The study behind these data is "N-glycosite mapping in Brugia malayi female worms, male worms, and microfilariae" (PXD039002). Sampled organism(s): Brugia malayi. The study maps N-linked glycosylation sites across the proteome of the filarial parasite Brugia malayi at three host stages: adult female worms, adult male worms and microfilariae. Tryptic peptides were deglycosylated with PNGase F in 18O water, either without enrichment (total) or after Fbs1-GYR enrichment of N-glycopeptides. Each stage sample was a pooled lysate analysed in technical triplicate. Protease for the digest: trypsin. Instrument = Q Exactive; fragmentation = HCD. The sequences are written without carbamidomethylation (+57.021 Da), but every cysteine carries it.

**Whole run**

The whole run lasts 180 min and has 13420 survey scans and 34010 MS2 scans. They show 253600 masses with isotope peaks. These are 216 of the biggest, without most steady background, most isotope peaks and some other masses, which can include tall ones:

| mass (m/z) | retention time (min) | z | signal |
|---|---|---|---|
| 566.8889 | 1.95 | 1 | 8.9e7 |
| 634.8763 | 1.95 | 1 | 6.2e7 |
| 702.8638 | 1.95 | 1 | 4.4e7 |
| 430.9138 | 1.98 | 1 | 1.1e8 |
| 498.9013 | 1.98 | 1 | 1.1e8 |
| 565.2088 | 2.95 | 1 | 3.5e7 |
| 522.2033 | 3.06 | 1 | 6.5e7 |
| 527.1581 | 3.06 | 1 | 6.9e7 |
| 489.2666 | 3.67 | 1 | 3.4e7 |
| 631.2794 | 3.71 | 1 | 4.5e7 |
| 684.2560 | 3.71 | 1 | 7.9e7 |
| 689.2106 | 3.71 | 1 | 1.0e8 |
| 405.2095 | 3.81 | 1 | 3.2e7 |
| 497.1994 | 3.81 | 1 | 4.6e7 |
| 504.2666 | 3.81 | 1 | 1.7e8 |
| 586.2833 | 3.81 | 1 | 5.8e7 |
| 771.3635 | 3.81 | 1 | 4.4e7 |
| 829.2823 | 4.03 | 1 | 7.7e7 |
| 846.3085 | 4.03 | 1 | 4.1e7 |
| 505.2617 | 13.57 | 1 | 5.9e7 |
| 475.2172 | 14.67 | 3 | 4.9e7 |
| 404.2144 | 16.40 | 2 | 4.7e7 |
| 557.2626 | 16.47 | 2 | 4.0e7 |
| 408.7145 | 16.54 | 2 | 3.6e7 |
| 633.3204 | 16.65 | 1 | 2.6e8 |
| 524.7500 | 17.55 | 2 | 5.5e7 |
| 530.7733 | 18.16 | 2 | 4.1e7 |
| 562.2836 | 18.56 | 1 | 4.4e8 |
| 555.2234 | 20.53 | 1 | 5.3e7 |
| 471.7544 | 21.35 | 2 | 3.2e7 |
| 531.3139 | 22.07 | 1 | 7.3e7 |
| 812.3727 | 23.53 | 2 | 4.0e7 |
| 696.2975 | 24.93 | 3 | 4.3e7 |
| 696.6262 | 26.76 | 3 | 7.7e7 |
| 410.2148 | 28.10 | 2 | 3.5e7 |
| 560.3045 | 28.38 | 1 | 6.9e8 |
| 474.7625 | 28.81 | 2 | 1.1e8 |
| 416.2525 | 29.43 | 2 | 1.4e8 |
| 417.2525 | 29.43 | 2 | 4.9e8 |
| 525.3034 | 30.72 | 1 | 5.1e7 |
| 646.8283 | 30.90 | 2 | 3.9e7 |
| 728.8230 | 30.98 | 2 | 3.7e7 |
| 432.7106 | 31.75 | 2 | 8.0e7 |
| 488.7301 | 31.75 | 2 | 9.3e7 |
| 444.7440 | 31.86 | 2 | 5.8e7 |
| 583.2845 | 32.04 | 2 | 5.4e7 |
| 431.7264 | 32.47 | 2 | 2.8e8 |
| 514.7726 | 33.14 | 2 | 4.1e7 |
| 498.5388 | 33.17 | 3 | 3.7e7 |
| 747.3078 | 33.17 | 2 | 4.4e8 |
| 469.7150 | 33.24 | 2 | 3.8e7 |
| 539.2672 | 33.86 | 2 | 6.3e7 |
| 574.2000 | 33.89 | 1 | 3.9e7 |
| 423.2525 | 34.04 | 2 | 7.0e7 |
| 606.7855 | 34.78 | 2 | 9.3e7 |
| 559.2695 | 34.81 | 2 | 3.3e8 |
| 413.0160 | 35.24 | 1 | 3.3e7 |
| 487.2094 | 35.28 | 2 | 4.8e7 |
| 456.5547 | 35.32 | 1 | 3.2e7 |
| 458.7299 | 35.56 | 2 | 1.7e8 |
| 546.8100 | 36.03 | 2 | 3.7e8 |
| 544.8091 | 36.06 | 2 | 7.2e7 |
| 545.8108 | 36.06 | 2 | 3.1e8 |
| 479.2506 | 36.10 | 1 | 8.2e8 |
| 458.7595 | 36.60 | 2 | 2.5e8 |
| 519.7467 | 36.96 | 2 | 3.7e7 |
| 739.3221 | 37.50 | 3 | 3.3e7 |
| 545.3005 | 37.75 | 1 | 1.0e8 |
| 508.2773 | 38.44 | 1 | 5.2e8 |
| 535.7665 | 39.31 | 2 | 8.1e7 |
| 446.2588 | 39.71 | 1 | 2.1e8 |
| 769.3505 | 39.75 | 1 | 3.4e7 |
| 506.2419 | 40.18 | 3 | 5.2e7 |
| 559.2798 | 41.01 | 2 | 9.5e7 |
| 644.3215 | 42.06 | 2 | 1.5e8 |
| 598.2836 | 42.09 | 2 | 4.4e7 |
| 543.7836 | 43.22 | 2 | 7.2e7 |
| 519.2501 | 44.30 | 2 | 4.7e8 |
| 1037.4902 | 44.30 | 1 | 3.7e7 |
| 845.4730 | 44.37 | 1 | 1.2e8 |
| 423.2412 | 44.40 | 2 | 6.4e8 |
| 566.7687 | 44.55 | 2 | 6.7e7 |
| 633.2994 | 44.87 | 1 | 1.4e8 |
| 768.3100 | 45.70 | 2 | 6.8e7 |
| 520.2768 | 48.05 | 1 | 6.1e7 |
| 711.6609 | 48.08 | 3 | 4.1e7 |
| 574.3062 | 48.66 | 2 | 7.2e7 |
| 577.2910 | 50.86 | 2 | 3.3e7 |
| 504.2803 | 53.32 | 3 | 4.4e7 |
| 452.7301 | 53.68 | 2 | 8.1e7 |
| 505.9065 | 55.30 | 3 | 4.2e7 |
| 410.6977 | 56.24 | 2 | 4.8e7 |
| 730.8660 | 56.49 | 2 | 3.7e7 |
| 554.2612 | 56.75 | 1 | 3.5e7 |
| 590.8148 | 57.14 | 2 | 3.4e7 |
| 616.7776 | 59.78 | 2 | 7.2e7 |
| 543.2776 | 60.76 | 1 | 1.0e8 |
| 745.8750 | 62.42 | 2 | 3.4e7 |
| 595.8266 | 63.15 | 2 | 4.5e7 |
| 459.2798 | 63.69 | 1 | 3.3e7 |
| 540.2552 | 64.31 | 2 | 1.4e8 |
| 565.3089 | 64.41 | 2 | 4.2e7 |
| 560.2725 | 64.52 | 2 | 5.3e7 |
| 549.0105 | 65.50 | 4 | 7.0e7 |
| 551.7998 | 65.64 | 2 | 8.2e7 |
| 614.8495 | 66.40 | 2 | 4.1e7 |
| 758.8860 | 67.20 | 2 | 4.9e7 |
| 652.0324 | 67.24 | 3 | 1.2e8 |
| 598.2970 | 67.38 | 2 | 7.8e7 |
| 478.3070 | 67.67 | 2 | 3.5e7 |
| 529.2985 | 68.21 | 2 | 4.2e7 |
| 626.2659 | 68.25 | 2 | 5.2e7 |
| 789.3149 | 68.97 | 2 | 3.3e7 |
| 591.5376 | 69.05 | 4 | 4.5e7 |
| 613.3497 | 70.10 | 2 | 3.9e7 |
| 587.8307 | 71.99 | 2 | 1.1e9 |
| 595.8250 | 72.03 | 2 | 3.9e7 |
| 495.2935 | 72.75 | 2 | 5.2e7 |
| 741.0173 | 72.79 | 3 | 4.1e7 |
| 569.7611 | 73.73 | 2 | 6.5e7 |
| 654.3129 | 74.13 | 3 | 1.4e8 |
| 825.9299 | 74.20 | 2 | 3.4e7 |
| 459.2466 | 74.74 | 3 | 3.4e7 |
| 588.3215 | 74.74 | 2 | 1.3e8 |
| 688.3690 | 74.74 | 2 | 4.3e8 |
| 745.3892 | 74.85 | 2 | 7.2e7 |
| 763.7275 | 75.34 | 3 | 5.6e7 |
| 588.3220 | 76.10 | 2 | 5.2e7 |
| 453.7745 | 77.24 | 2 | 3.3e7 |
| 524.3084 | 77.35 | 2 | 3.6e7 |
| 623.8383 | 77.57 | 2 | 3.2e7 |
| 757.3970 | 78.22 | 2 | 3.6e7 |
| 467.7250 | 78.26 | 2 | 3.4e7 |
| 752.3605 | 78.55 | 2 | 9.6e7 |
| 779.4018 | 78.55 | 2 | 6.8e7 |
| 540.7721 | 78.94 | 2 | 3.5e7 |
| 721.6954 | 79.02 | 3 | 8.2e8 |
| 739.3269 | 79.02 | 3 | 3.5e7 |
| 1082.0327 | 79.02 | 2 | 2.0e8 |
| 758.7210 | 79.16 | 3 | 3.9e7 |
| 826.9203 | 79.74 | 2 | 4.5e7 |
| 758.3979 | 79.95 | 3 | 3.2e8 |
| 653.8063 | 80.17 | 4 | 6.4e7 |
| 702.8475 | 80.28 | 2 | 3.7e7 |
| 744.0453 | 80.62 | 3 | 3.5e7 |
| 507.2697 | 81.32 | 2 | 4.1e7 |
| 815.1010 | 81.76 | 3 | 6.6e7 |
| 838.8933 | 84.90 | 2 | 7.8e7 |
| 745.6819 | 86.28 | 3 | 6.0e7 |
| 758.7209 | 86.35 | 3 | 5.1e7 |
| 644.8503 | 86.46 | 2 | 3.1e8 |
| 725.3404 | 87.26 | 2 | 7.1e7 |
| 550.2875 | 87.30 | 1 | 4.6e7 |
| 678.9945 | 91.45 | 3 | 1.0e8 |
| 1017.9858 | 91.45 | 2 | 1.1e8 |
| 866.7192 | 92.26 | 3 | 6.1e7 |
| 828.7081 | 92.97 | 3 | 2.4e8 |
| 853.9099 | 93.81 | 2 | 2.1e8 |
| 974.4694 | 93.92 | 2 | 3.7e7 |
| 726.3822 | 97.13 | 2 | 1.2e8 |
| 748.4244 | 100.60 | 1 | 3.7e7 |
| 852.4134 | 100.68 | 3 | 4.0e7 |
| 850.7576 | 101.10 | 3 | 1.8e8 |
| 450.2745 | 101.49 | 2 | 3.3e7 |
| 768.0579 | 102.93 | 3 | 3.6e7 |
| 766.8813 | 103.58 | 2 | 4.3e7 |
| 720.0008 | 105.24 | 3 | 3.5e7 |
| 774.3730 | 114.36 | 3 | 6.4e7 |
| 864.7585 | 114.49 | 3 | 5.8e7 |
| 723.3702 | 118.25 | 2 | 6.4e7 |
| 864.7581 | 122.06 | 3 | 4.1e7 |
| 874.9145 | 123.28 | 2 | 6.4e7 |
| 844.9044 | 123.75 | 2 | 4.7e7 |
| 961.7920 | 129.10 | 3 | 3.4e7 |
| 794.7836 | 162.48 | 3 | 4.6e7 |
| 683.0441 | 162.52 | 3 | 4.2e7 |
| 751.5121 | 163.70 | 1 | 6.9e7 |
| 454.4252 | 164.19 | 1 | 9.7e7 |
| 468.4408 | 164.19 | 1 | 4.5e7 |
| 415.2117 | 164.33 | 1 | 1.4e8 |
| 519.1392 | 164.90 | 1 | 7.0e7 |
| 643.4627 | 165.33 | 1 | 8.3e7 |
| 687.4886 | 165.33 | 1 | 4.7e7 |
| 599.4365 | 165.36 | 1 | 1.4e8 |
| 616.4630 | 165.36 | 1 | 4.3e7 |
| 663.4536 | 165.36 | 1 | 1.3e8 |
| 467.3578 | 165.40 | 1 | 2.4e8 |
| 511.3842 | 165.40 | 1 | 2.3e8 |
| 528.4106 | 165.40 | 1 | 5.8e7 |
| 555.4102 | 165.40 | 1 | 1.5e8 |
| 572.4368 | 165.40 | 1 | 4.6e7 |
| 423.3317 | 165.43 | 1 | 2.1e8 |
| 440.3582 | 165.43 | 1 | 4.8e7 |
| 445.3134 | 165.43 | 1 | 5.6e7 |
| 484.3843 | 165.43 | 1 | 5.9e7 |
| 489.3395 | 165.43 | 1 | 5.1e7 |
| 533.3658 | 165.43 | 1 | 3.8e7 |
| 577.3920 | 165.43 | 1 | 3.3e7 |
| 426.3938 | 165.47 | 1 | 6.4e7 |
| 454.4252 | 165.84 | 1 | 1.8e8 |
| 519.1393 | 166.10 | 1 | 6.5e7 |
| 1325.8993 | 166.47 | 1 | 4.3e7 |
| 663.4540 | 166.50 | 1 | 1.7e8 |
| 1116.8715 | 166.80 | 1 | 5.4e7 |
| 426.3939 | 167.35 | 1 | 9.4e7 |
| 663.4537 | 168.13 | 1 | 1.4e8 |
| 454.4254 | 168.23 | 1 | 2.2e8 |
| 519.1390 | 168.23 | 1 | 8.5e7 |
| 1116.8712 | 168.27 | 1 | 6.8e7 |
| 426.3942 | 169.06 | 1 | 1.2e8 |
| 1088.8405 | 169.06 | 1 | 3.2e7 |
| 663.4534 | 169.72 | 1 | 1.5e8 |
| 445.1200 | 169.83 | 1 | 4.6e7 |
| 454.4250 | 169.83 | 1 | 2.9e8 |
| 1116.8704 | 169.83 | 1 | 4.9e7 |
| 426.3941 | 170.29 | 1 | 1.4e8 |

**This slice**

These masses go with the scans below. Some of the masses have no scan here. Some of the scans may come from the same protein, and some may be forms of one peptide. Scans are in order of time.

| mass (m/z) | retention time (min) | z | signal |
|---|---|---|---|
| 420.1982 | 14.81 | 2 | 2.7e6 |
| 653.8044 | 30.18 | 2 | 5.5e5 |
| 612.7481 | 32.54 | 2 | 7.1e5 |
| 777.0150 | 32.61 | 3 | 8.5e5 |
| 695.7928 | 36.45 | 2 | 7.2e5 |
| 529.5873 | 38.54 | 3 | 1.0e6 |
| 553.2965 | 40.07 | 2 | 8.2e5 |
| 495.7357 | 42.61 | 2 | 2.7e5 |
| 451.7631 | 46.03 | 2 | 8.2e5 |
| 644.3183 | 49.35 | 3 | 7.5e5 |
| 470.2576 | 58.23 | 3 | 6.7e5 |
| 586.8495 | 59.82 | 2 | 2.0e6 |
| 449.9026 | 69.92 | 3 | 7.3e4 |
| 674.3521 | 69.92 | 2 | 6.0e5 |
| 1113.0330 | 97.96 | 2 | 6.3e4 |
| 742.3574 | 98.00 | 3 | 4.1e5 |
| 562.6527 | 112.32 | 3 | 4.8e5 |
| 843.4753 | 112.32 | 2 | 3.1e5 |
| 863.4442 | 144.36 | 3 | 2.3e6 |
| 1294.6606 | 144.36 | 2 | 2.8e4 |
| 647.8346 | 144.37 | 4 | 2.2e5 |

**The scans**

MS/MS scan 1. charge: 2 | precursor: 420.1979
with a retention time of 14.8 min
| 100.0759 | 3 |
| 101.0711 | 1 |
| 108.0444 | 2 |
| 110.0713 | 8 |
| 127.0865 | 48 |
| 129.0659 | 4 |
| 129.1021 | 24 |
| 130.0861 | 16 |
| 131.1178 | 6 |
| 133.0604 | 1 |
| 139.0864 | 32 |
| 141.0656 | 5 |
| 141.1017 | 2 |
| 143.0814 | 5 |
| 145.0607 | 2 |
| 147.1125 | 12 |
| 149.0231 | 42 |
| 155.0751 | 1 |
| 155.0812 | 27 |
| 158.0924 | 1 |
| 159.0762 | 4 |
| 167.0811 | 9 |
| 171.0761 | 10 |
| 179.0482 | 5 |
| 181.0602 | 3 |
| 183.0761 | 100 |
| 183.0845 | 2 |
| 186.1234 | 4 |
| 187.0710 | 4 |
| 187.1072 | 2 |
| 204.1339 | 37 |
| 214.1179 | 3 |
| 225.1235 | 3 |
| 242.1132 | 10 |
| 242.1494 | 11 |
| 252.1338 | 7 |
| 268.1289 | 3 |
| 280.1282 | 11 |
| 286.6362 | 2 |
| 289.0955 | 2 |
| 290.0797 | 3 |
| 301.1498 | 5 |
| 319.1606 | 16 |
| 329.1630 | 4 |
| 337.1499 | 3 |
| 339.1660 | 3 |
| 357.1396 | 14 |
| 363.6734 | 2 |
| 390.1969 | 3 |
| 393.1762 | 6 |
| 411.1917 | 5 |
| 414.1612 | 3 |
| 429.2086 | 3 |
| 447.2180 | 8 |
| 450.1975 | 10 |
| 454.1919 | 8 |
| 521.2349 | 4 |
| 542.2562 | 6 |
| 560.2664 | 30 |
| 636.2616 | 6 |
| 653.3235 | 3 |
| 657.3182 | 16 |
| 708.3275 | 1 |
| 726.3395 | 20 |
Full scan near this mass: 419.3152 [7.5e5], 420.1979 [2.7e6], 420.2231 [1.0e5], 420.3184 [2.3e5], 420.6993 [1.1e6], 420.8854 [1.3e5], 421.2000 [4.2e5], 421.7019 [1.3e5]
Annotation: 147.1125 = y1 +K, 204.1339 = y2 +G, 319.1606 = y3 +D, 390.1969 = y4 +A, 447.2180 = y5 +G, 393.1762 = b4, 450.1975 = b5 +G, 521.2349 = b6 +A, 636.2616 = b7 +D, 129.1021 = y1-H2O, 130.0861 = y1-NH3, 186.1234 = y2-H2O, 187.1072 = y2-NH3, 301.1498 = y3-H2O, 429.2086 = y5-H2O, 411.1917 = p-H2O 2+
Likeliest peptide: FASSGADGK, 0.90
From: Actin-interacting protein 1 (Bm13695, A0A0K0IYL8)

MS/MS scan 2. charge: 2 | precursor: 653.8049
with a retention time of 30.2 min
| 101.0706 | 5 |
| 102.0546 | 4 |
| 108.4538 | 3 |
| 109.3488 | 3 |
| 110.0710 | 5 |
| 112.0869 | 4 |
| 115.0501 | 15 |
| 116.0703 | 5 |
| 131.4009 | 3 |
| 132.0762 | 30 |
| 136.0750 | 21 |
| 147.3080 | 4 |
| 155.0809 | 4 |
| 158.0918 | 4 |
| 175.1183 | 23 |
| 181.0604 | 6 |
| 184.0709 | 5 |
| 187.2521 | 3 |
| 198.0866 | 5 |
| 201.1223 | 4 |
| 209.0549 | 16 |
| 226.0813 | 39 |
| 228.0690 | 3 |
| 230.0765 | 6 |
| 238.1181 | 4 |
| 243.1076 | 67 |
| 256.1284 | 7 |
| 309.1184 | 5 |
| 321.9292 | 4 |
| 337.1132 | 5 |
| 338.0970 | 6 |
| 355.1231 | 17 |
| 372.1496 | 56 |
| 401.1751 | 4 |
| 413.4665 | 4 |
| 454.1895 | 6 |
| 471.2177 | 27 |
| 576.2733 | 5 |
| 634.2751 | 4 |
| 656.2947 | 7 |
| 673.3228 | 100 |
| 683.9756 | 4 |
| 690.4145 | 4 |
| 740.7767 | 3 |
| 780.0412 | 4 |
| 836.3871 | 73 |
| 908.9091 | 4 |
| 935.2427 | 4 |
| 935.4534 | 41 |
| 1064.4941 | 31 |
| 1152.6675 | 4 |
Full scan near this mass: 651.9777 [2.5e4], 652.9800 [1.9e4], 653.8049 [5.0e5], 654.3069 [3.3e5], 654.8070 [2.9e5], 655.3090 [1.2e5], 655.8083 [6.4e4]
Annotation: 175.1183 = y1 +R, 576.2733 = y5, 673.3228 = y6 +P, 836.3871 = y7 +Y, 935.4534 = y8 +V, 1064.4941 = y9 +E, 243.1076 = b2 +NQ, 372.1496 = b3 +E, 471.2177 = b4 +V, 634.2751 = b5 +Y, 158.0918 = y1-NH3, 401.1751 = y3-NH3, 656.2947 = y6-NH3, 226.0813 = b2-NH3, 355.1231 = b3-NH3, 454.1895 = b4-NH3, 155.0809 = internal-PG, 238.1181 = internal-PGT-H2O, 256.1284 = internal-PGT, 101.0706 = imm. Q, 102.0546 = imm. E, 112.0869 = imm. R-NH3, 136.0750 = imm. Y
Likeliest peptide: NQEVYPGTNER, 0.99
From: KH domain containing protein (Bma-nova-1, A0A4E9FP06)

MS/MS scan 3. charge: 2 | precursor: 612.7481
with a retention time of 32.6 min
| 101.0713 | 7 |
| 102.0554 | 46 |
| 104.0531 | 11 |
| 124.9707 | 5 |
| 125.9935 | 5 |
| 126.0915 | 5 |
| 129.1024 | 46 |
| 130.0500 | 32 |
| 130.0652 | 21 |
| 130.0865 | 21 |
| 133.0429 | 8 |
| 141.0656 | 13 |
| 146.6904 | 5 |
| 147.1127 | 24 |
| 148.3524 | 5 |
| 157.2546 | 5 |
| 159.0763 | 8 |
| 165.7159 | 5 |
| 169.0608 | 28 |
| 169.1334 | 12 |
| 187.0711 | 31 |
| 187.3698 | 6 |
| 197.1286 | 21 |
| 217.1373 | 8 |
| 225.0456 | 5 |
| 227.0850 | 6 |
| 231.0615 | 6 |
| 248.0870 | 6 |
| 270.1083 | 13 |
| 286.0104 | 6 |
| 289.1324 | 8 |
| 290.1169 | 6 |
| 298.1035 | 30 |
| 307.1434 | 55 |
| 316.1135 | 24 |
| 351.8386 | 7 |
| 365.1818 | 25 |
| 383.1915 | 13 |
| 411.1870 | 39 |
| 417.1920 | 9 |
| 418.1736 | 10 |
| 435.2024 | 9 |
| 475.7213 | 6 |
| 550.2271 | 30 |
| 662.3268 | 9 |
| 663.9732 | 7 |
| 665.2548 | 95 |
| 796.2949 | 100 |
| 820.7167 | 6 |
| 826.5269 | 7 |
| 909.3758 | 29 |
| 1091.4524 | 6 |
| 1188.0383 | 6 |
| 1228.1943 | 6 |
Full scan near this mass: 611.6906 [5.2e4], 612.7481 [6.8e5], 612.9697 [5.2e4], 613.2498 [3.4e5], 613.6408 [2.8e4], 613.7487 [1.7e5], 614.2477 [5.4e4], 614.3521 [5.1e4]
Annotation: 147.1127 = y1 +K, 307.1434 = y2 +C, 435.2024 = y3 +Q, 550.2271 = y4 +D, 665.2548 = y5 +D, 796.2949 = y6 +M, 909.3758 = y7 +L, 187.0711 = b2 +EG, 316.1135 = b3 +E, 129.1024 = y1-H2O, 130.0865 = y1-NH3, 289.1324 = y2-H2O, 290.1169 = y2-NH3, 417.1920 = y3-H2O, 418.1736 = y3-NH3, 169.0608 = b2-H2O, 298.1035 = b3-H2O, 411.1870 = b4-H2O, 102.0554 = a1, 159.0763 = a2, 231.0615 = internal-DD, 101.0713 = imm. Q, 104.0531 = imm. M, 133.0429 = imm. C(cam)
Likeliest peptide: EGELMDDQCK, 0.99
From: Actin-interacting protein 1 (Bm13695, A0A0K0IYL8)

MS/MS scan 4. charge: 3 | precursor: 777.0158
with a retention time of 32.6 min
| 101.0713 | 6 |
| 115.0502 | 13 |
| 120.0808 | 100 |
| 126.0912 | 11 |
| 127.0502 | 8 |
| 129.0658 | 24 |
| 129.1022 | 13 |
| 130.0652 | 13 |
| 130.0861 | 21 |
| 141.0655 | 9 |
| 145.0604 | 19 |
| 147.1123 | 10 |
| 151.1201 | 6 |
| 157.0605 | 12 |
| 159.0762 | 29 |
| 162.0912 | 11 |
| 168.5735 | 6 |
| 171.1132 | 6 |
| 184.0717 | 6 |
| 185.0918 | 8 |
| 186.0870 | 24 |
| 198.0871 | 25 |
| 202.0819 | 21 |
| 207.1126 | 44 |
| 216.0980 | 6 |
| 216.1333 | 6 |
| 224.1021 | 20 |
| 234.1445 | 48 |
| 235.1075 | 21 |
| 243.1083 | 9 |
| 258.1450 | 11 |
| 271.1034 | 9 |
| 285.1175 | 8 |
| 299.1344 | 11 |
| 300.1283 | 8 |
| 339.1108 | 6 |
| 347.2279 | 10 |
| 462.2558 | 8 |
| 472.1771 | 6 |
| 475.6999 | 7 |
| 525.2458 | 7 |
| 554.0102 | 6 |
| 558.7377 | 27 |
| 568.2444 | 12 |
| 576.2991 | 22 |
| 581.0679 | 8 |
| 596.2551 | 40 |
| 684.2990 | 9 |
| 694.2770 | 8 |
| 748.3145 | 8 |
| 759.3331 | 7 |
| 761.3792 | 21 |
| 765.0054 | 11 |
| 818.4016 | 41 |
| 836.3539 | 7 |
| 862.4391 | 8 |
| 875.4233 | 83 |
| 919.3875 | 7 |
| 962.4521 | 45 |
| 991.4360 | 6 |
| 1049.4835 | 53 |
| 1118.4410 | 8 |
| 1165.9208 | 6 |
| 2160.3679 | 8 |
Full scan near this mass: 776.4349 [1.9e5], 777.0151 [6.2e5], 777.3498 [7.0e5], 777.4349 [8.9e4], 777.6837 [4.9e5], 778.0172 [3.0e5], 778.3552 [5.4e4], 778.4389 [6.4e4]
Annotation: 147.1123 = y1 +K, 234.1445 = y2 +S, 347.2279 = y3 +L, 462.2558 = y4 +D, 576.2991 = y5 +N, 761.3792 = y7 +GQ, 818.4016 = y8 +G, 875.4233 = y9 +G, 962.4521 = y10 +S, 1049.4835 = y11 +S, 525.2458 = y11 2+, 235.1075 = b2 +FS, 694.2770 = b9, 836.3539 = b11 +AA, 129.1022 = y1-H2O, 130.0861 = y1-NH3, 216.1333 = y2-H2O, 207.1126 = a2, 115.0502 = internal-GG, 127.0502 = internal-SG-H2O, 129.0658 = internal-GA, 141.0655 = internal-GT-H2O, 145.0604 = internal-SG, 159.0762 = internal-GT, 184.0717 = internal-SGG-H2O, 186.0870 = internal-GQ, 198.0871 = internal-SGA-H2O, 202.0819 = internal-SGG, 216.0980 = internal-SGA, 243.1083 = internal-QN, 300.1283 = internal-GQN, 101.0713 = imm. Q, 120.0808 = imm. F
Likeliest peptide: FSGGSGGSGAAGGTTGASSGGGQNDLSK, 0.90
From: KH domain containing protein (Bma-nova-1, A0A4E9FP06)

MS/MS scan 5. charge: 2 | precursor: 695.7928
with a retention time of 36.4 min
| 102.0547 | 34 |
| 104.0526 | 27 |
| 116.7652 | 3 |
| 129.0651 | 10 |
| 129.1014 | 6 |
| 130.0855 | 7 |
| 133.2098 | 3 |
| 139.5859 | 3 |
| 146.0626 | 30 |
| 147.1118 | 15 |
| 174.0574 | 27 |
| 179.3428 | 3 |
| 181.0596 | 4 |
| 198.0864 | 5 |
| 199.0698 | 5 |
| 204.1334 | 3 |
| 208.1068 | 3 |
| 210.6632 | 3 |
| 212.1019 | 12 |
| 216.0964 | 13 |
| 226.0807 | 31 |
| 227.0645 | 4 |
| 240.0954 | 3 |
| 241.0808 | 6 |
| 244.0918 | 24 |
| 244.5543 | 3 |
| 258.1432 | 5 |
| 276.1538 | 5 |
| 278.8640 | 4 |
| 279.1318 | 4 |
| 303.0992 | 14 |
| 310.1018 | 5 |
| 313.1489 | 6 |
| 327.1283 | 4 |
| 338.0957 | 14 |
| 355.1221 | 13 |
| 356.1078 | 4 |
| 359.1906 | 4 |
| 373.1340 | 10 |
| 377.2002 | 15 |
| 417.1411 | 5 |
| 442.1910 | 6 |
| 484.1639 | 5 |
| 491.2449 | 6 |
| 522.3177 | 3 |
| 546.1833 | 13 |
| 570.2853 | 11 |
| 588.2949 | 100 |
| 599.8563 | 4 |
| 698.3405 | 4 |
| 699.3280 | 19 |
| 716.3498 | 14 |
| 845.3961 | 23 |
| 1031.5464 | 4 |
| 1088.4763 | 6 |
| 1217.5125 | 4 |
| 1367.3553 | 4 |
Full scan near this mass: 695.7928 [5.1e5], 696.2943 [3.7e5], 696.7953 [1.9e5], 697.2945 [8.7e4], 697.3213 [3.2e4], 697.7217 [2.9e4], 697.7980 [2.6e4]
Annotation: 147.1118 = y1 +K, 276.1538 = y2 +E, 377.2002 = y3 +T, 491.2449 = y4 +N, 588.2949 = y5 +P, 716.3498 = y6 +Q, 845.3961 = y7 +E, 1088.4763 = y9 +NE, 1217.5125 = y10 +E, 174.0574 = b1 +[Acetyl]-M, 303.0992 = b2 +E, 417.1411 = b3 +N, 546.1833 = b4 +E, 129.1014 = y1-H2O, 130.0855 = y1-NH3, 258.1432 = y2-H2O, 359.1906 = y3-H2O, 570.2853 = y5-H2O, 698.3405 = y6-H2O, 699.3280 = y6-NH3, 146.0626 = a1, 198.0864 = internal-NT-H2O, 212.1019 = internal-PN, 216.0964 = internal-NT, 226.0807 = internal-EN-H2O, 244.0918 = internal-EN, 313.1489 = internal-PNT, 355.1221 = internal-ENE-H2O, 373.1340 = internal-ENE, 442.1910 = internal-PNTE, 102.0547 = imm. E, 104.0526 = imm. M
Likeliest peptide: [Acetyl]-MENEEQPNTEK, 0.99
From: Heat shock factor binding protein 1, putative (Bm1_07370, A8NQ42)

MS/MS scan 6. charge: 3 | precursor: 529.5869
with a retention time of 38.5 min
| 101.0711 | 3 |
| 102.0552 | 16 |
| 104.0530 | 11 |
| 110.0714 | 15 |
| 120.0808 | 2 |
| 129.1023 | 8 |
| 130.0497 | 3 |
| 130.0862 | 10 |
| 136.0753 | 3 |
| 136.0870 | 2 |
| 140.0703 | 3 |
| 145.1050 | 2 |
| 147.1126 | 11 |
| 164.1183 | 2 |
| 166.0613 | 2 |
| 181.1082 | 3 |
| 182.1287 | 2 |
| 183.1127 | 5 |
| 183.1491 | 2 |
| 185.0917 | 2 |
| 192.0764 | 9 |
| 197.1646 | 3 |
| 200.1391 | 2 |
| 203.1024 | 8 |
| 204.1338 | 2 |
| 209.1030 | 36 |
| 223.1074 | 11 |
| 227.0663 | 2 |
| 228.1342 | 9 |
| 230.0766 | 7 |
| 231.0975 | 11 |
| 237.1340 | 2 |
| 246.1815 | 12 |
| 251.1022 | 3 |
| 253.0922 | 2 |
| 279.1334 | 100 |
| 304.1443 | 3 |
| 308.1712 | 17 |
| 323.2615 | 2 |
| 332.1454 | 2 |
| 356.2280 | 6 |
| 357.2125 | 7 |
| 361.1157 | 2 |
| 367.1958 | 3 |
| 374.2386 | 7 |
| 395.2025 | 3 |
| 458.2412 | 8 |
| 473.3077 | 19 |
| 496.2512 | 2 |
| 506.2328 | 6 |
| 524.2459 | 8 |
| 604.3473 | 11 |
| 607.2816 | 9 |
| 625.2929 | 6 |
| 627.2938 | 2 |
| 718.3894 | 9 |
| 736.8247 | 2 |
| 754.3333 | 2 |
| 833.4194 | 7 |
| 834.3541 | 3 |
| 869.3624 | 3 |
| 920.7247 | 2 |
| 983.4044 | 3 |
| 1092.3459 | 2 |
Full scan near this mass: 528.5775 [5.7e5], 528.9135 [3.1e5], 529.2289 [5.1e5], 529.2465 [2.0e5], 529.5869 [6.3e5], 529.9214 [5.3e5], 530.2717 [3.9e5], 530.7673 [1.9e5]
Annotation: 147.1126 = y1 +K, 246.1815 = y2 +V, 374.2386 = y3 +Q, 473.3077 = y4 +V, 604.3473 = y5 +M, 718.3894 = y6 +N, 833.4194 = y7 +D, 209.1030 = b2 +AH, 308.1712 = b3 +V, 395.2025 = b4 +S, 524.2459 = b5 +E, 625.2929 = b6 +T, 754.3333 = b7 +E, 869.3624 = b8 +D, 983.4044 = b9 +N, 129.1023 = y1-H2O, 130.0862 = y1-NH3, 356.2280 = y3-H2O, 357.2125 = y3-NH3, 506.2328 = b5-H2O, 607.2816 = b6-H2O, 304.1443 = b6-H2O 2+, 181.1082 = a2, 496.2512 = a5, 200.1391 = internal-VQ-CO, 203.1024 = internal-ET-CO, 228.1342 = internal-VQ, 230.0766 = internal-DN, 231.0975 = internal-ET, 237.1340 = internal-HV, 361.1157 = internal-DNM, 458.2412 = internal-MVQV, 101.0711 = imm. Q, 102.0552 = imm. E, 104.0530 = imm. M, 110.0714 = imm. H
Likeliest peptide: AHVSETEDNMVQVK, 0.99
From: KH domain containing protein (Bma-nova-1, A0A4E9FP06)

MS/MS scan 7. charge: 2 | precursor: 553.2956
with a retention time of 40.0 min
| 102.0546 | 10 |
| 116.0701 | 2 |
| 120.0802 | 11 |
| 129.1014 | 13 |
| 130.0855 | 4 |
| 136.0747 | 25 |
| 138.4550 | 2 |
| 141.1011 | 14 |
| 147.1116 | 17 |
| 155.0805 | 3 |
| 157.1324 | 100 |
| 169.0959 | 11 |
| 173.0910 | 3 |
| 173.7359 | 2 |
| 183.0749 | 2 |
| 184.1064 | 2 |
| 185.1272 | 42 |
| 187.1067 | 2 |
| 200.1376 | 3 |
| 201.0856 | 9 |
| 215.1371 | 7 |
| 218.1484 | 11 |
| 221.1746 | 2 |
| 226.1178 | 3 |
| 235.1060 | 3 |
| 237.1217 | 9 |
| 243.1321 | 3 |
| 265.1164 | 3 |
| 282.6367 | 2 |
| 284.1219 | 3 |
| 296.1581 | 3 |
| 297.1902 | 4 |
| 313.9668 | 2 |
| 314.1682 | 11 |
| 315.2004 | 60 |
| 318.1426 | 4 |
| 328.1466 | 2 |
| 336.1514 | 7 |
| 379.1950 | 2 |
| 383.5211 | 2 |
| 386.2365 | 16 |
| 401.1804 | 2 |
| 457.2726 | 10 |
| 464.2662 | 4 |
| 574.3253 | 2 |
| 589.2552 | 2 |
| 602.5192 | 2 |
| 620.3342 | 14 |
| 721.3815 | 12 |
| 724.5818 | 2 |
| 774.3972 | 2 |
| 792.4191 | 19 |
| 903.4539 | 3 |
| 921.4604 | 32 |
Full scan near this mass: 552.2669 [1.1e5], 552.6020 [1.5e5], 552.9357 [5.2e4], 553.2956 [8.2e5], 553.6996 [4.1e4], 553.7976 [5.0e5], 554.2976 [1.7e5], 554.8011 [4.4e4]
Annotation: 147.1116 = y1 +K, 218.1484 = y2 +A, 315.2004 = y3 +P, 386.2365 = y4 +A, 457.2726 = y5 +A, 620.3342 = y6 +Y, 721.3815 = y7 +T, 792.4191 = y8 +A, 921.4604 = y9 +E, 185.1272 = b2 +AL, 314.1682 = b3 +E, 129.1014 = y1-H2O, 130.0855 = y1-NH3, 200.1376 = y2-H2O, 297.1902 = y3-H2O, 903.4539 = y9-H2O, 296.1581 = b3-H2O, 157.1324 = a2, 141.1011 = internal-AP-CO, 155.0805 = internal-AT-H2O, 169.0959 = internal-AP, 173.0910 = internal-AT, 183.0749 = internal-EA-H2O, 201.0856 = internal-EA, 215.1371 = internal-LE-CO, 235.1060 = internal-YA, 237.1217 = internal-TY-CO, 243.1321 = internal-LE, 265.1164 = internal-TY, 318.1426 = internal-ATY-H2O, 336.1514 = internal-ATY, 102.0546 = imm. E, 136.0747 = imm. Y
Likeliest peptide: ALEATYAAPAK, 0.99
From: KH domain containing protein (Bma-nova-1, A0A4E9FP06)

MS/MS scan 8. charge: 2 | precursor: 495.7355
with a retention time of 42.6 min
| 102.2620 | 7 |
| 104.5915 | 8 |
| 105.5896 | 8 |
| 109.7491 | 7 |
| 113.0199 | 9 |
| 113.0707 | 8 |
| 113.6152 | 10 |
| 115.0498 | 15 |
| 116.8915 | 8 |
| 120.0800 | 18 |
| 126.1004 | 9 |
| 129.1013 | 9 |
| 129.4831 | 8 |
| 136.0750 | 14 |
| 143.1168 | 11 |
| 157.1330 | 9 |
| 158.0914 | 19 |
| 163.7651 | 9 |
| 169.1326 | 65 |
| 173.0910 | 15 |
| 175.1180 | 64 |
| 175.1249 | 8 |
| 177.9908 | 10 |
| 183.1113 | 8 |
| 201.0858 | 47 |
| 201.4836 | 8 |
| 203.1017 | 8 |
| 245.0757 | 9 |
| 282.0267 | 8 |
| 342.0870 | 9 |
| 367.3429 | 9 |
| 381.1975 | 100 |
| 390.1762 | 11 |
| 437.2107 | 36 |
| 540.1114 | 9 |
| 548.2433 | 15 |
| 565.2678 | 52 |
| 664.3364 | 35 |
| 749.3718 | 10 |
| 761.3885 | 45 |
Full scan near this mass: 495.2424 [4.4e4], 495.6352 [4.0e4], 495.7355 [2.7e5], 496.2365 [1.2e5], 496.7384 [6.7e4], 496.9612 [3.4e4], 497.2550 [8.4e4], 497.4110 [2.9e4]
Annotation: 175.1180 = y1 +R, 437.2107 = y3 +FD, 565.2678 = y4 +Q, 664.3364 = y5 +V, 761.3885 = y6 +P, 381.1975 = y6 2+, 115.0498 = b2 +GG, 158.0914 = y1-NH3, 548.2433 = y4-NH3, 120.0800 = imm. F
Likeliest peptide: GGDPVQFDR, 0.99
From: BMA-DNJ-29 (bma-dnj-29, A0A1U7F4E3)

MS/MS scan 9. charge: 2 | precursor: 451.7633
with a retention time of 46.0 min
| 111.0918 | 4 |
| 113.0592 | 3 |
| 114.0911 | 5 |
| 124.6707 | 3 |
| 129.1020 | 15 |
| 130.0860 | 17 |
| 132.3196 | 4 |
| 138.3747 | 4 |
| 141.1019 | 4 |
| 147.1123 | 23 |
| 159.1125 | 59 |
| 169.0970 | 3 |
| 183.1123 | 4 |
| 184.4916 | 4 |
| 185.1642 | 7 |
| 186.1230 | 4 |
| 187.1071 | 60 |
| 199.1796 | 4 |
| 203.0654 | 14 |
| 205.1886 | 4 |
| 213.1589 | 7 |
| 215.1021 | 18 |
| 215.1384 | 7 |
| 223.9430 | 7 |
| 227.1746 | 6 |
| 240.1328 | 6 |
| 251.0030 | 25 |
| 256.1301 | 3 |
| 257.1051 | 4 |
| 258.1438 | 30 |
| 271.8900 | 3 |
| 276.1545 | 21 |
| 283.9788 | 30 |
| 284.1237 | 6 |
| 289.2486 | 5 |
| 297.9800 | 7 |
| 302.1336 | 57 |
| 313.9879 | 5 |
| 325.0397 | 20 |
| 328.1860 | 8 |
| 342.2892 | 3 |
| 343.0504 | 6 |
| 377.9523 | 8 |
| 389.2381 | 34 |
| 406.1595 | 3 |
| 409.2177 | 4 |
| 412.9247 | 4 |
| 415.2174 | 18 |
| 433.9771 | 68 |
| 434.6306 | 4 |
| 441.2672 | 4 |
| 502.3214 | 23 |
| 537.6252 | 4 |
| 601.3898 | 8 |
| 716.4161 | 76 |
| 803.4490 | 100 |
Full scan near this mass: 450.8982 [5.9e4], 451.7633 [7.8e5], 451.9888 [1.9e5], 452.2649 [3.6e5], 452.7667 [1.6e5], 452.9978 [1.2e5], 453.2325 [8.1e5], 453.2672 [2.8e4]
Annotation: 147.1123 = y1 +K, 276.1545 = y2 +E, 389.2381 = y3 +L, 502.3214 = y4 +I, 601.3898 = y5 +V, 716.4161 = y6 +D, 803.4490 = y7 +S, 187.1071 = b2 +VS, 302.1336 = b3 +D, 129.1020 = y1-H2O, 130.0860 = y1-NH3, 258.1438 = y2-H2O, 169.0970 = b2-H2O, 284.1237 = b3-H2O, 159.1125 = a2, 185.1642 = internal-VI-CO, 199.1796 = internal-IL-CO, 203.0654 = internal-SD, 213.1589 = internal-VI, 215.1021 = internal-DV, 227.1746 = internal-IL, 328.1860 = internal-DVI, 415.2174 = internal-SDVI, 441.2672 = internal-DVIL
Likeliest peptide: VSDVILEK, 0.99
From: KH domain containing protein (Bma-nova-1, A0A4E9FP06)

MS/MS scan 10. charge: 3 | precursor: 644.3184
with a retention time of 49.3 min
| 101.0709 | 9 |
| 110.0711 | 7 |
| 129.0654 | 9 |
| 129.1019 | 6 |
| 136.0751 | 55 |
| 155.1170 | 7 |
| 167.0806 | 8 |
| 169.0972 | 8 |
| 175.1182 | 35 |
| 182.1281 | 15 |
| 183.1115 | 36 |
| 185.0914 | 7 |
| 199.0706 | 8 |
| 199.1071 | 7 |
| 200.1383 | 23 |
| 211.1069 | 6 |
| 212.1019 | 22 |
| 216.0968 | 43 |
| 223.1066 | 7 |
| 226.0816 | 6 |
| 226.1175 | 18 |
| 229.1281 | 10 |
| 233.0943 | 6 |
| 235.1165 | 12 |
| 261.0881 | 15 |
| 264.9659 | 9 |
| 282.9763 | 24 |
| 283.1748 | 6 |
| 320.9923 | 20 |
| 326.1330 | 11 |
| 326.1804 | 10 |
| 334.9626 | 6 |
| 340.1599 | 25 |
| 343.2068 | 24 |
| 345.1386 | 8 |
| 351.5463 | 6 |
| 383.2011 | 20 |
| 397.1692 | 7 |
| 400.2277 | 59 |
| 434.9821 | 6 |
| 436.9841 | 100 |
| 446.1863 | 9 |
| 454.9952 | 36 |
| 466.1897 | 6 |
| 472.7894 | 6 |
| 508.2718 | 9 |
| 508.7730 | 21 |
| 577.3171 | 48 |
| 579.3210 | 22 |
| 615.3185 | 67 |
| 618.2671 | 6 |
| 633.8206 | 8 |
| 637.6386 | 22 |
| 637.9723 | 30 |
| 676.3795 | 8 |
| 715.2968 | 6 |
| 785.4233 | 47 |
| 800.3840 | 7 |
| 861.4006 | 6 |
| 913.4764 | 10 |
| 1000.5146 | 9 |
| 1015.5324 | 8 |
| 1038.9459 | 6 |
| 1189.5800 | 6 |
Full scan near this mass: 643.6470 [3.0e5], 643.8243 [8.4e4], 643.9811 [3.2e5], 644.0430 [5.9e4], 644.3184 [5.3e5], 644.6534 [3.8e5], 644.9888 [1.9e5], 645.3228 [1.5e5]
Annotation: 175.1182 = y1 +R, 400.2277 = y3 +PQ, 615.3185 = y5 +SQ, 785.4233 = y7 +GL, 913.4764 = y8 +Q, 1000.5146 = y9 +S, 216.0968 = b2 +TN, 345.1386 = b3 +E, 446.1863 = b4 +T, 383.2011 = y3-NH3, 199.0706 = b2-NH3, 101.0709 = imm. Q
Likeliest peptide: TNETPSLTSSQGLSQPQR, 0.99
From: KH domain containing protein (Bma-nova-1, A0A4E9FP06)

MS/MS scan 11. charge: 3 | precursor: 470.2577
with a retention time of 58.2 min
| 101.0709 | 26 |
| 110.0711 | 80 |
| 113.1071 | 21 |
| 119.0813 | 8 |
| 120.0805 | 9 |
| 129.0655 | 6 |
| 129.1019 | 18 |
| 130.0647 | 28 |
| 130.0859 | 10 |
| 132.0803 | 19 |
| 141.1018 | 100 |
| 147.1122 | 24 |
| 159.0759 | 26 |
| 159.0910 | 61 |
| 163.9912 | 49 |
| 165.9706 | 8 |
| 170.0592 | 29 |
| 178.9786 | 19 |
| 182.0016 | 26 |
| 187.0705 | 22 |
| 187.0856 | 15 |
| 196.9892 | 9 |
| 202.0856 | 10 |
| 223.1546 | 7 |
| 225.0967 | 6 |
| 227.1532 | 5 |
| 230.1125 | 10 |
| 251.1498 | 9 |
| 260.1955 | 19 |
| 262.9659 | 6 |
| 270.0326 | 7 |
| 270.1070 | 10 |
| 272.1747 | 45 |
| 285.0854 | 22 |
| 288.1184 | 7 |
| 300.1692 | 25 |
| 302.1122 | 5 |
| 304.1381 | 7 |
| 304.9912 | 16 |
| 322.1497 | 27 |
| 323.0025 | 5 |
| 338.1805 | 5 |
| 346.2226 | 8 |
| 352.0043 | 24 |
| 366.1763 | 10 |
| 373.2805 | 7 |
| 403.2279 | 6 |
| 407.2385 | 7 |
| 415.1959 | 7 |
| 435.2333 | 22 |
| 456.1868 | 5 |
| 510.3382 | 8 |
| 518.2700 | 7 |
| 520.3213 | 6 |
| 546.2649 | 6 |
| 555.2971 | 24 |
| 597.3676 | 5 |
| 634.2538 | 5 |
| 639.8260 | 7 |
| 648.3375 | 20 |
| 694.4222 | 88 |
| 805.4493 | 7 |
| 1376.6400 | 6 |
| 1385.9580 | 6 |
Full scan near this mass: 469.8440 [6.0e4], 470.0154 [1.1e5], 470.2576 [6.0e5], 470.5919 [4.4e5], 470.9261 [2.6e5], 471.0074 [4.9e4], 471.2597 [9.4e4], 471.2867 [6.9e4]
Annotation: 147.1122 = y1 +K, 260.1955 = y2 +L, 373.2805 = y3 +I, 510.3382 = y4 +H, 597.3676 = y5 +S, 694.4222 = y6 +P, 555.2971 = y10 2+, 648.3375 = y11 2+ +W, 300.1692 = b2 +IW, 415.1959 = b3 +D, 129.1019 = y1-H2O, 130.0859 = y1-NH3, 805.4493 = y7-NH3, 403.2279 = y7-NH3 2+, 639.8260 = y11-NH3 2+, 272.1747 = a2, 270.1070 = internal-DAT-H2O, 288.1184 = internal-DAT, 304.1381 = internal-PSH-H2O, 322.1497 = internal-PSH, 338.1805 = internal-SHI, 435.2333 = internal-PSHI, 101.0709 = imm. Q, 110.0711 = imm. H, 159.0910 = imm. W
Likeliest peptide: IWDATQPSHILK, 0.99
From: Actin-interacting protein 1 (Bm13695, A0A0K0IYL8)

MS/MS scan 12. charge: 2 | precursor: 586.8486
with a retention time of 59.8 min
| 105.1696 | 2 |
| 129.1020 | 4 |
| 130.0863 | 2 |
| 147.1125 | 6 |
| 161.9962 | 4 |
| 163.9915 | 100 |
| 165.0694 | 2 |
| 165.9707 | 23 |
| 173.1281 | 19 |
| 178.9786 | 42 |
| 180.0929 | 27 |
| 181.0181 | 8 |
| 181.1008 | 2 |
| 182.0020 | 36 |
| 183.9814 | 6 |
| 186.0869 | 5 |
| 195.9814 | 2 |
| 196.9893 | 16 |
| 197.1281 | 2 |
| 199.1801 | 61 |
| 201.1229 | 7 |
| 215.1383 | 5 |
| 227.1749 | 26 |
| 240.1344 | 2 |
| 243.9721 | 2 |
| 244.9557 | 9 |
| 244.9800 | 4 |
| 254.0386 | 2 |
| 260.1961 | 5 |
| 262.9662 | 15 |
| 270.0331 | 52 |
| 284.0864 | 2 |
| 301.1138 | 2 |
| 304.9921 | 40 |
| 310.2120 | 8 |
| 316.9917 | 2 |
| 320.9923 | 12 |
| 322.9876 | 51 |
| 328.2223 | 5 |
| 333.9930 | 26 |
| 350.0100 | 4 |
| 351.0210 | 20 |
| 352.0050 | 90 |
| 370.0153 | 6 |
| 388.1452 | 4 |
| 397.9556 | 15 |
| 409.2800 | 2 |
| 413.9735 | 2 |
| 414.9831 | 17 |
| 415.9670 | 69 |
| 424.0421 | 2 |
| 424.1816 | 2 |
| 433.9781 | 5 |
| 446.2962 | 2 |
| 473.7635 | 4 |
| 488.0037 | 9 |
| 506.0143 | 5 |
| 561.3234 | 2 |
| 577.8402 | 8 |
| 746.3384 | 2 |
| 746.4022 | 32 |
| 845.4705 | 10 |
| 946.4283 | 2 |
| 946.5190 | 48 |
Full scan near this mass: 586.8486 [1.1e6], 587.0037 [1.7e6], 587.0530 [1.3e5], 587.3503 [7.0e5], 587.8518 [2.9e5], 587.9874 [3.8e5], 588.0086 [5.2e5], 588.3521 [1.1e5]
Annotation: 147.1125 = y1 +K, 260.1961 = y2 +L, 446.2962 = y4 +SV, 561.3234 = y5 +D, 746.4022 = y7 +GQ, 845.4705 = y8 +V, 946.5190 = y9 +T, 473.7635 = y9 2+, 227.1749 = b2 +II, 328.2223 = b3 +T, 129.1020 = y1-H2O, 130.0863 = y1-NH3, 310.2120 = b3-H2O, 409.2800 = b4-H2O, 199.1801 = a2, 577.8402 = p-H2O 2+, 301.1138 = internal-GQD, 388.1452 = internal-GQDS
Likeliest peptide: IITVGQDSVLK, 0.99
From: Actin-interacting protein 1 (Bm13695, A0A0K0IYL8)

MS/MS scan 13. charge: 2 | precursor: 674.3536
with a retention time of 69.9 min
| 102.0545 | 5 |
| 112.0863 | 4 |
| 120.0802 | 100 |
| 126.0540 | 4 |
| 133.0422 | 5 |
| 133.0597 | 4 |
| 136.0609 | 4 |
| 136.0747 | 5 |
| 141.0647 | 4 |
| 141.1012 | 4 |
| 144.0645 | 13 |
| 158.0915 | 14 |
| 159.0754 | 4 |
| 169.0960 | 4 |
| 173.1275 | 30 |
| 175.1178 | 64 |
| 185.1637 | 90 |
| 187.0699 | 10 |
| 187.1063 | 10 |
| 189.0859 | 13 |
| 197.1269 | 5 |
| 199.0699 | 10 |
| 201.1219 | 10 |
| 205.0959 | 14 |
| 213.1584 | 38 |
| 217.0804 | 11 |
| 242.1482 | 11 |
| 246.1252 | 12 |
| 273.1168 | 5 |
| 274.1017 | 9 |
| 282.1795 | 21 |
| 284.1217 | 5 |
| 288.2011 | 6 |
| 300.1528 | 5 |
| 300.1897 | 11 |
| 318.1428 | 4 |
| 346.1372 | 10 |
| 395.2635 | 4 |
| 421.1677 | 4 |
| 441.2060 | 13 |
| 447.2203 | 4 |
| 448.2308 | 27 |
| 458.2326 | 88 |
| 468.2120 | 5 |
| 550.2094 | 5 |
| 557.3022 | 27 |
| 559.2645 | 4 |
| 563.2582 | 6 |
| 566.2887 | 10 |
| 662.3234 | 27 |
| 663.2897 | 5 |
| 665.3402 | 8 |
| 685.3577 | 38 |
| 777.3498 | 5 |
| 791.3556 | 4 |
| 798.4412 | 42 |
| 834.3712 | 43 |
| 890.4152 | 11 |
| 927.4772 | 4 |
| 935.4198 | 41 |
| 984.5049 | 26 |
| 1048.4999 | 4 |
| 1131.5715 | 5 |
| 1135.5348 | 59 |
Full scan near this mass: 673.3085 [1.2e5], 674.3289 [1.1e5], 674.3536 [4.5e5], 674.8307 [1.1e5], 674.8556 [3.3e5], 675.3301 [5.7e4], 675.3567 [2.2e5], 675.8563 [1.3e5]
Annotation: 175.1178 = y1 +R, 288.2011 = y2 +I, 448.2308 = y3 +C, 563.2582 = y4 +D, 662.3234 = y5 +V, 777.3498 = y6 +D, 834.3712 = y7 +G, 935.4198 = y8 +T, 468.2120 = y8 2+, 1048.4999 = y9 +L, 1135.5348 = y10 +S, 213.1584 = b2 +LV, 300.1897 = b3 +S, 158.0915 = y1-NH3, 559.2645 = y10-H2O 2+, 282.1795 = b3-H2O, 395.2635 = b4-H2O, 185.1637 = a2, 665.3402 = p-H2O 2+, 141.0647 = internal-TG-H2O, 159.0754 = internal-TG, 169.0960 = internal-VS-H2O, 173.1275 = internal-SL-CO, 187.1063 = internal-VS, 201.1219 = internal-SL, 274.1017 = internal-TGD, 112.0863 = imm. R-NH3, 133.0422 = imm. C(cam)
Likeliest peptide: LVSLTGDVDCIR, 0.99
From: KH domain containing protein (Bma-nova-1, A0A4E9FP06)
Likely also present: DTFGELQVPADR/2 at m/z 674.33, with 217.0804 = b2, 421.1677 = b4, 458.2326 = y4, 550.2094 = b5, 557.3022 = y5, 663.2897 = b6, 685.3577 = y6, 791.3556 = b7, 798.4412 = y7, 890.4152 = b8, 927.4772 = y8, 984.5049 = y9, 1131.5715 = y10

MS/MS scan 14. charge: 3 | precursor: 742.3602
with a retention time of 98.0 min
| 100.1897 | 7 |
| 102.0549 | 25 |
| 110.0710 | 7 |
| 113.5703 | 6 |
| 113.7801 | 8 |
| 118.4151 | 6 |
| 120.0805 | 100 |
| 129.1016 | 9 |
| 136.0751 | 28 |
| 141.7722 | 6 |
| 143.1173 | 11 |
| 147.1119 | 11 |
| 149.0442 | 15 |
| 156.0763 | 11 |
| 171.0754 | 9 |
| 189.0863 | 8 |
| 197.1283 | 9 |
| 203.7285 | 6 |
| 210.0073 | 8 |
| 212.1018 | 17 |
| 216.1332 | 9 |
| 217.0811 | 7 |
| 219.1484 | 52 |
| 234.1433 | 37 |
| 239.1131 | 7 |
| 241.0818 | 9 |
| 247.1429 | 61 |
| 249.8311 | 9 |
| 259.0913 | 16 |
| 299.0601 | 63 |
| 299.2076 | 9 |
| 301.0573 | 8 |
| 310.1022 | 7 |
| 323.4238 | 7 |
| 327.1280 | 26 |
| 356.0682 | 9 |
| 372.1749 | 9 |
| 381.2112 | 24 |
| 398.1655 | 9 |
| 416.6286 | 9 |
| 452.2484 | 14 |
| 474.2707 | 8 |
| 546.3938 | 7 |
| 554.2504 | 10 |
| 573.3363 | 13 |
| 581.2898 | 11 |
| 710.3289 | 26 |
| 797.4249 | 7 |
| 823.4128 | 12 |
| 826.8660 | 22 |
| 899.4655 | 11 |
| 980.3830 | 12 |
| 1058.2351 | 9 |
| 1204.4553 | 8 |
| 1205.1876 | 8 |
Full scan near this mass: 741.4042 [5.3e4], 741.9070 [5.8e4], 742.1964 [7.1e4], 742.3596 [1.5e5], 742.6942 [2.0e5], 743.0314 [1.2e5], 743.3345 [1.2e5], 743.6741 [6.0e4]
Annotation: 147.1119 = y1 +K, 234.1433 = y2 +S, 381.2112 = y3 +F, 452.2484 = y4 +A, 581.2898 = y5 +E, 710.3289 = y6 +E, 823.4128 = y7 +L, 826.8660 = y15 2+, 247.1429 = b2 +VF, 573.3363 = b6, 899.4655 = b9 +PND, 129.1016 = y1-H2O, 216.1332 = y2-H2O, 219.1484 = a2, 189.0863 = internal-SE-CO, 212.1018 = internal-PN, 217.0811 = internal-SE, 241.0818 = internal-EE-H2O, 259.0913 = internal-EE, 327.1280 = internal-PND, 372.1749 = internal-EEL, 398.1655 = internal-PNDA, 102.0549 = imm. E, 120.0805 = imm. F
Likeliest peptide: VFVGGLPNDASSEELEEAFSK, 0.99
From: Bm2547 (bma-rsp-6.1, A0A1I9GDD9)

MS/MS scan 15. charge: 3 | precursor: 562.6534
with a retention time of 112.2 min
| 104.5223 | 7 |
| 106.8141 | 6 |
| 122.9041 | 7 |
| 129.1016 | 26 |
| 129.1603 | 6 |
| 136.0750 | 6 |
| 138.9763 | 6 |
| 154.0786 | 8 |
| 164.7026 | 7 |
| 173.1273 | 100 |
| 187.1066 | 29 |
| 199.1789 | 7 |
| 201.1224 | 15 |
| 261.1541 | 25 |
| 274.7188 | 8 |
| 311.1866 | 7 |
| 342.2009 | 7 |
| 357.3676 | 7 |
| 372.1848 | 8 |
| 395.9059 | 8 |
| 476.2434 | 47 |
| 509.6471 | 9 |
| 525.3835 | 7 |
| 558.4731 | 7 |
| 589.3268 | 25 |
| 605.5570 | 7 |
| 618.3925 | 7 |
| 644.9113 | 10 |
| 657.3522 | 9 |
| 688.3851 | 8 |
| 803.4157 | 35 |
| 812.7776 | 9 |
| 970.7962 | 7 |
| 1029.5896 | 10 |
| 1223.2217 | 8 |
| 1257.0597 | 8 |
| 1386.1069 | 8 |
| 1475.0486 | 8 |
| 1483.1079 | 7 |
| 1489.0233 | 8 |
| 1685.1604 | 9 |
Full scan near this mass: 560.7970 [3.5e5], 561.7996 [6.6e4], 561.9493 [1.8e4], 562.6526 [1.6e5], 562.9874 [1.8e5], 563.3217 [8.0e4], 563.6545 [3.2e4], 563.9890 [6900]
Annotation: 261.1541 = y2 +NK, 476.2434 = y4 +SQ, 589.3268 = y5 +L, 803.4157 = y7 +DV, 1029.5896 = y9 +LI, 201.1224 = b2 +SL, 657.3522 = b8, 129.1016 = y1-H2O, 372.1848 = y3-NH3, 173.1273 = a2, 342.2009 = internal-LID
Likeliest peptide: SLSGVGGVLIDVLSQNK, 0.90
From: KH domain containing protein (Bma-nova-1, A0A4E9FP06)

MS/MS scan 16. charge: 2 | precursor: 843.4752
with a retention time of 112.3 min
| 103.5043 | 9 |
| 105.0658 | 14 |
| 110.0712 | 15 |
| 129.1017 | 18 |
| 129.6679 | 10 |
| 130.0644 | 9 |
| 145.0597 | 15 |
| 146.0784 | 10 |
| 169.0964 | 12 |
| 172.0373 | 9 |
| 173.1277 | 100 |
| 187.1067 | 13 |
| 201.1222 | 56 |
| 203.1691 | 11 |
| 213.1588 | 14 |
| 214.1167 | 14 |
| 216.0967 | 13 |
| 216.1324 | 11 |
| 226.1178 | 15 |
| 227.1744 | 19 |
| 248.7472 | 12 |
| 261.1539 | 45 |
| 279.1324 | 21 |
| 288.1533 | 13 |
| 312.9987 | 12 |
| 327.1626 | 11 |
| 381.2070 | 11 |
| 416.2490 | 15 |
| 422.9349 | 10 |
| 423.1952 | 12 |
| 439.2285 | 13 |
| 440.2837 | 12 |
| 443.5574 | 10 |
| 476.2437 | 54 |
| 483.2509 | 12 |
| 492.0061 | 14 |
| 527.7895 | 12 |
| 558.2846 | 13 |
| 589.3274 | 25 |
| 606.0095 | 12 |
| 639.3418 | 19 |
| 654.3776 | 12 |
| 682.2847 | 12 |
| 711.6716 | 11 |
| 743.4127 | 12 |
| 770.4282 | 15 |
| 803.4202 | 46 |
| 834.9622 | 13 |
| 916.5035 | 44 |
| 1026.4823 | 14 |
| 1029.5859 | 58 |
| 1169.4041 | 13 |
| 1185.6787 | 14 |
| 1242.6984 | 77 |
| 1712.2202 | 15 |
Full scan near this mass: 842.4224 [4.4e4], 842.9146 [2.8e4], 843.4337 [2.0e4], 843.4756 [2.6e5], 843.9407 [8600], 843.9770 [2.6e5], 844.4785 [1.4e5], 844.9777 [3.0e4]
Same neutral mass as scan 15, at another charge and at about the same time. Shared peaks include that scan's b2, y2, y4, y5, y7 and y9.
Annotation: 261.1539 = y2 +NK, 476.2437 = y4 +SQ, 589.3274 = y5 +L, 803.4202 = y7 +DV, 916.5035 = y8 +I, 1029.5859 = y9 +L, 1185.6787 = y11 +GV, 1242.6984 = y12 +G, 743.4127 = y15 2+ +SGV, 201.1222 = b2 +SL, 288.1533 = b3 +S, 558.2846 = b7, 770.4282 = b9 +VL, 129.1017 = y1-H2O, 327.1626 = b4-H2O, 483.2509 = b6-H2O, 639.3418 = b8-H2O, 173.1277 = a2, 834.9622 = p-NH3 2+, 145.0597 = internal-SG, 213.1588 = internal-VL, 214.1167 = internal-GVG, 216.0967 = internal-SQ, 227.1744 = internal-LI
Likeliest peptide: SLSGVGGVLIDVLSQNK, 0.99
From: KH domain containing protein (Bma-nova-1, A0A4E9FP06)

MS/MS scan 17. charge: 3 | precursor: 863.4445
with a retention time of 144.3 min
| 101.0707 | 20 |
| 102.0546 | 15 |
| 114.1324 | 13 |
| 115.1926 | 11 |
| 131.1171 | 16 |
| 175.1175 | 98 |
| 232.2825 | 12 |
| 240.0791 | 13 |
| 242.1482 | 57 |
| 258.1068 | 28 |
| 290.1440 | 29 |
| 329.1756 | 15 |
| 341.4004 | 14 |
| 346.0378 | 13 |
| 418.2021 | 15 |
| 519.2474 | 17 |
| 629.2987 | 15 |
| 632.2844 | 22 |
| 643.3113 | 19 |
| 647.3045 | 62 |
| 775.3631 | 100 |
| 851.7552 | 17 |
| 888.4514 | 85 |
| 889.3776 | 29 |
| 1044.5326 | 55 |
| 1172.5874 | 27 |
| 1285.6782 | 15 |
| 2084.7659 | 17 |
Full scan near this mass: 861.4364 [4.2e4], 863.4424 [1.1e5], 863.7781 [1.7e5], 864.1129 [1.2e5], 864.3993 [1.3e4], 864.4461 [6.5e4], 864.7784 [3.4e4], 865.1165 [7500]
Annotation: 175.1175 = y1 +R, 290.1440 = y2 +D, 418.2021 = y3 +Q, 519.2474 = y4 +T, 647.3045 = y5 +Q, 775.3631 = y6 +Q, 888.4514 = y7 +L, 1044.5326 = y9 +GV, 1172.5874 = y10 +Q, 1285.6782 = y11 +I, 632.2844 = b6, 889.3776 = b8 +QE, 629.2987 = y5-H2O, 242.1482 = internal-LQ, 258.1068 = internal-EQ, 101.0707 = imm. Q, 102.0546 = imm. E
Likeliest peptide: SSEQSLQELTSLIQGVLQQTQDR, 0.99
From: Heat shock factor binding protein 1, putative (Bm1_07370, A8NQ42)

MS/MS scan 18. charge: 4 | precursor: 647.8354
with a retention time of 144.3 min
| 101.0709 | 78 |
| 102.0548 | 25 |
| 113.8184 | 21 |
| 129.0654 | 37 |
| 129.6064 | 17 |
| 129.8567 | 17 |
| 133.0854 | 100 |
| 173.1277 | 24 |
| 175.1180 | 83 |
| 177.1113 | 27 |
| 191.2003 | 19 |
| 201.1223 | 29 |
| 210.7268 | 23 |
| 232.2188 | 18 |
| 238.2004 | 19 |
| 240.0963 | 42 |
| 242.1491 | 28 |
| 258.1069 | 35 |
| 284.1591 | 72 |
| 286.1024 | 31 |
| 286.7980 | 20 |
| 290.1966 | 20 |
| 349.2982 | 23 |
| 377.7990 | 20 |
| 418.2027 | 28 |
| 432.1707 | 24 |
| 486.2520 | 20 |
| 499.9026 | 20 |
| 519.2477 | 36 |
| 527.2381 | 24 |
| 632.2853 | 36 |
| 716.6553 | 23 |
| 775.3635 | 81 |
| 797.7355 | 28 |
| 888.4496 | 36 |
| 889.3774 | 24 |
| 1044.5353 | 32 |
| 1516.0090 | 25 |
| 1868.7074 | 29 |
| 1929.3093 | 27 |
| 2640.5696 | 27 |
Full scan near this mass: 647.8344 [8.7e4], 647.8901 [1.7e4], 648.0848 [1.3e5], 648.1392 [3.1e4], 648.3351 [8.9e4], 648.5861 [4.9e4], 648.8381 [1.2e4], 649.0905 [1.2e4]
The same neutral mass as scan 17, at another charge and at about the same time. The peaks in common include scan 17's b6, b8, y1, y3, y4, y6, y7 and y9.
Annotation: 175.1180 = y1 +R, 418.2027 = y3 +QD, 519.2477 = y4 +T, 775.3635 = y6 +QQ, 888.4496 = y7 +L, 1044.5353 = y9 +GV, 432.1707 = b4, 632.2853 = b6 +SL, 889.3774 = b8 +QE, 286.1024 = b3-H2O, 101.0709 = imm. Q, 102.0548 = imm. E
Likeliest peptide: SSEQSLQELTSLIQGVLQQTQDR, 0.90
From: Heat shock factor binding protein 1, putative (Bm1_07370, A8NQ42)

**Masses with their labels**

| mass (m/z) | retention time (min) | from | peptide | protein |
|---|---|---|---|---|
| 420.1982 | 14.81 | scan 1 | FASSGADGK | Actin-interacting protein 1 (A0A0K0IYL8) |
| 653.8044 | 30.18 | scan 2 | NQEVYPGTNER | Bma-nova-1 |
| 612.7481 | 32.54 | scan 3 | EGELMDDQCK | Actin-interacting protein 1 (A0A0K0IYL8) |
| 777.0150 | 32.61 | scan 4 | FSGGSGGSGAAGGTTGASSGGGQNDLSK | Bma-nova-1 |
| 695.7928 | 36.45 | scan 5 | [Acetyl]-MENEEQPNTEK | Heat shock factor binding protein 1, putative (A8NQ42) |
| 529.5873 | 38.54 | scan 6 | AHVSETEDNMVQVK | Bma-nova-1 |
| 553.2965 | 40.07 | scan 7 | ALEATYAAPAK | Bma-nova-1 |
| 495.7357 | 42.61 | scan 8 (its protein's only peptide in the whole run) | GGDPVQFDR | bma-dnj-29 (rests on one peptide) |
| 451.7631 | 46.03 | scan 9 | VSDVILEK | Bma-nova-1 |
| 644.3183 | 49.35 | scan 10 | TNETPSLTSSQGLSQPQR | Bma-nova-1 |
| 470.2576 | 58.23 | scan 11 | IWDATQPSHILK | Actin-interacting protein 1 (A0A0K0IYL8) |
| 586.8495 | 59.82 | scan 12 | IITVGQDSVLK | Actin-interacting protein 1 (A0A0K0IYL8) |
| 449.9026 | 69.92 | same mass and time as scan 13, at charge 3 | LVSLTGDVDCIR | Bma-nova-1 |
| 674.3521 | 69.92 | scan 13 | LVSLTGDVDCIR | Bma-nova-1 |
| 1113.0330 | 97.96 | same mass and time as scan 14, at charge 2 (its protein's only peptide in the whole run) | VFVGGLPNDASSEELEEAFSK | bma-rsp-6.1 (rests on one peptide) |
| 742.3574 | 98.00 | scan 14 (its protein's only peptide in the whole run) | VFVGGLPNDASSEELEEAFSK | bma-rsp-6.1 (rests on one peptide) |
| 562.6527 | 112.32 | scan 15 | SLSGVGGVLIDVLSQNK | Bma-nova-1 |
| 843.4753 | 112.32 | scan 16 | SLSGVGGVLIDVLSQNK | Bma-nova-1 |
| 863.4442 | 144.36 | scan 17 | SSEQSLQELTSLIQGVLQQTQDR | Heat shock factor binding protein 1, putative (A8NQ42) |
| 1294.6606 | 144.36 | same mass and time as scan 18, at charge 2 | SSEQSLQELTSLIQGVLQQTQDR | Heat shock factor binding protein 1, putative (A8NQ42) |
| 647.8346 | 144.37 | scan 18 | SSEQSLQELTSLIQGVLQQTQDR | Heat shock factor binding protein 1, putative (A8NQ42) |

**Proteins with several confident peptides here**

- Scans 1, 3, 11 and 12: 4 peptides of Actin-interacting protein 1 (Bm13695, A0A0K0IYL8). These scans cover residues 88-99, 208-216, 228-237 and 598-608 of its 614 residues.
- Scans 2, 4, 6, 7, 9, 10, 13, 15 and 16: 8 peptides of KH domain containing protein (Bma-nova-1, A0A4E9FP06). These scans cover residues 46-59, 94-104, 118-125, 303-313, 390-407, 427-471 and 543-554 of its 584 residues.
- Scans 5, 17 and 18: 2 peptides of Heat shock factor binding protein 1, putative (Bm1_07370, A8NQ42). These scans cover residues 1-11 and 33-55 of its 94 residues.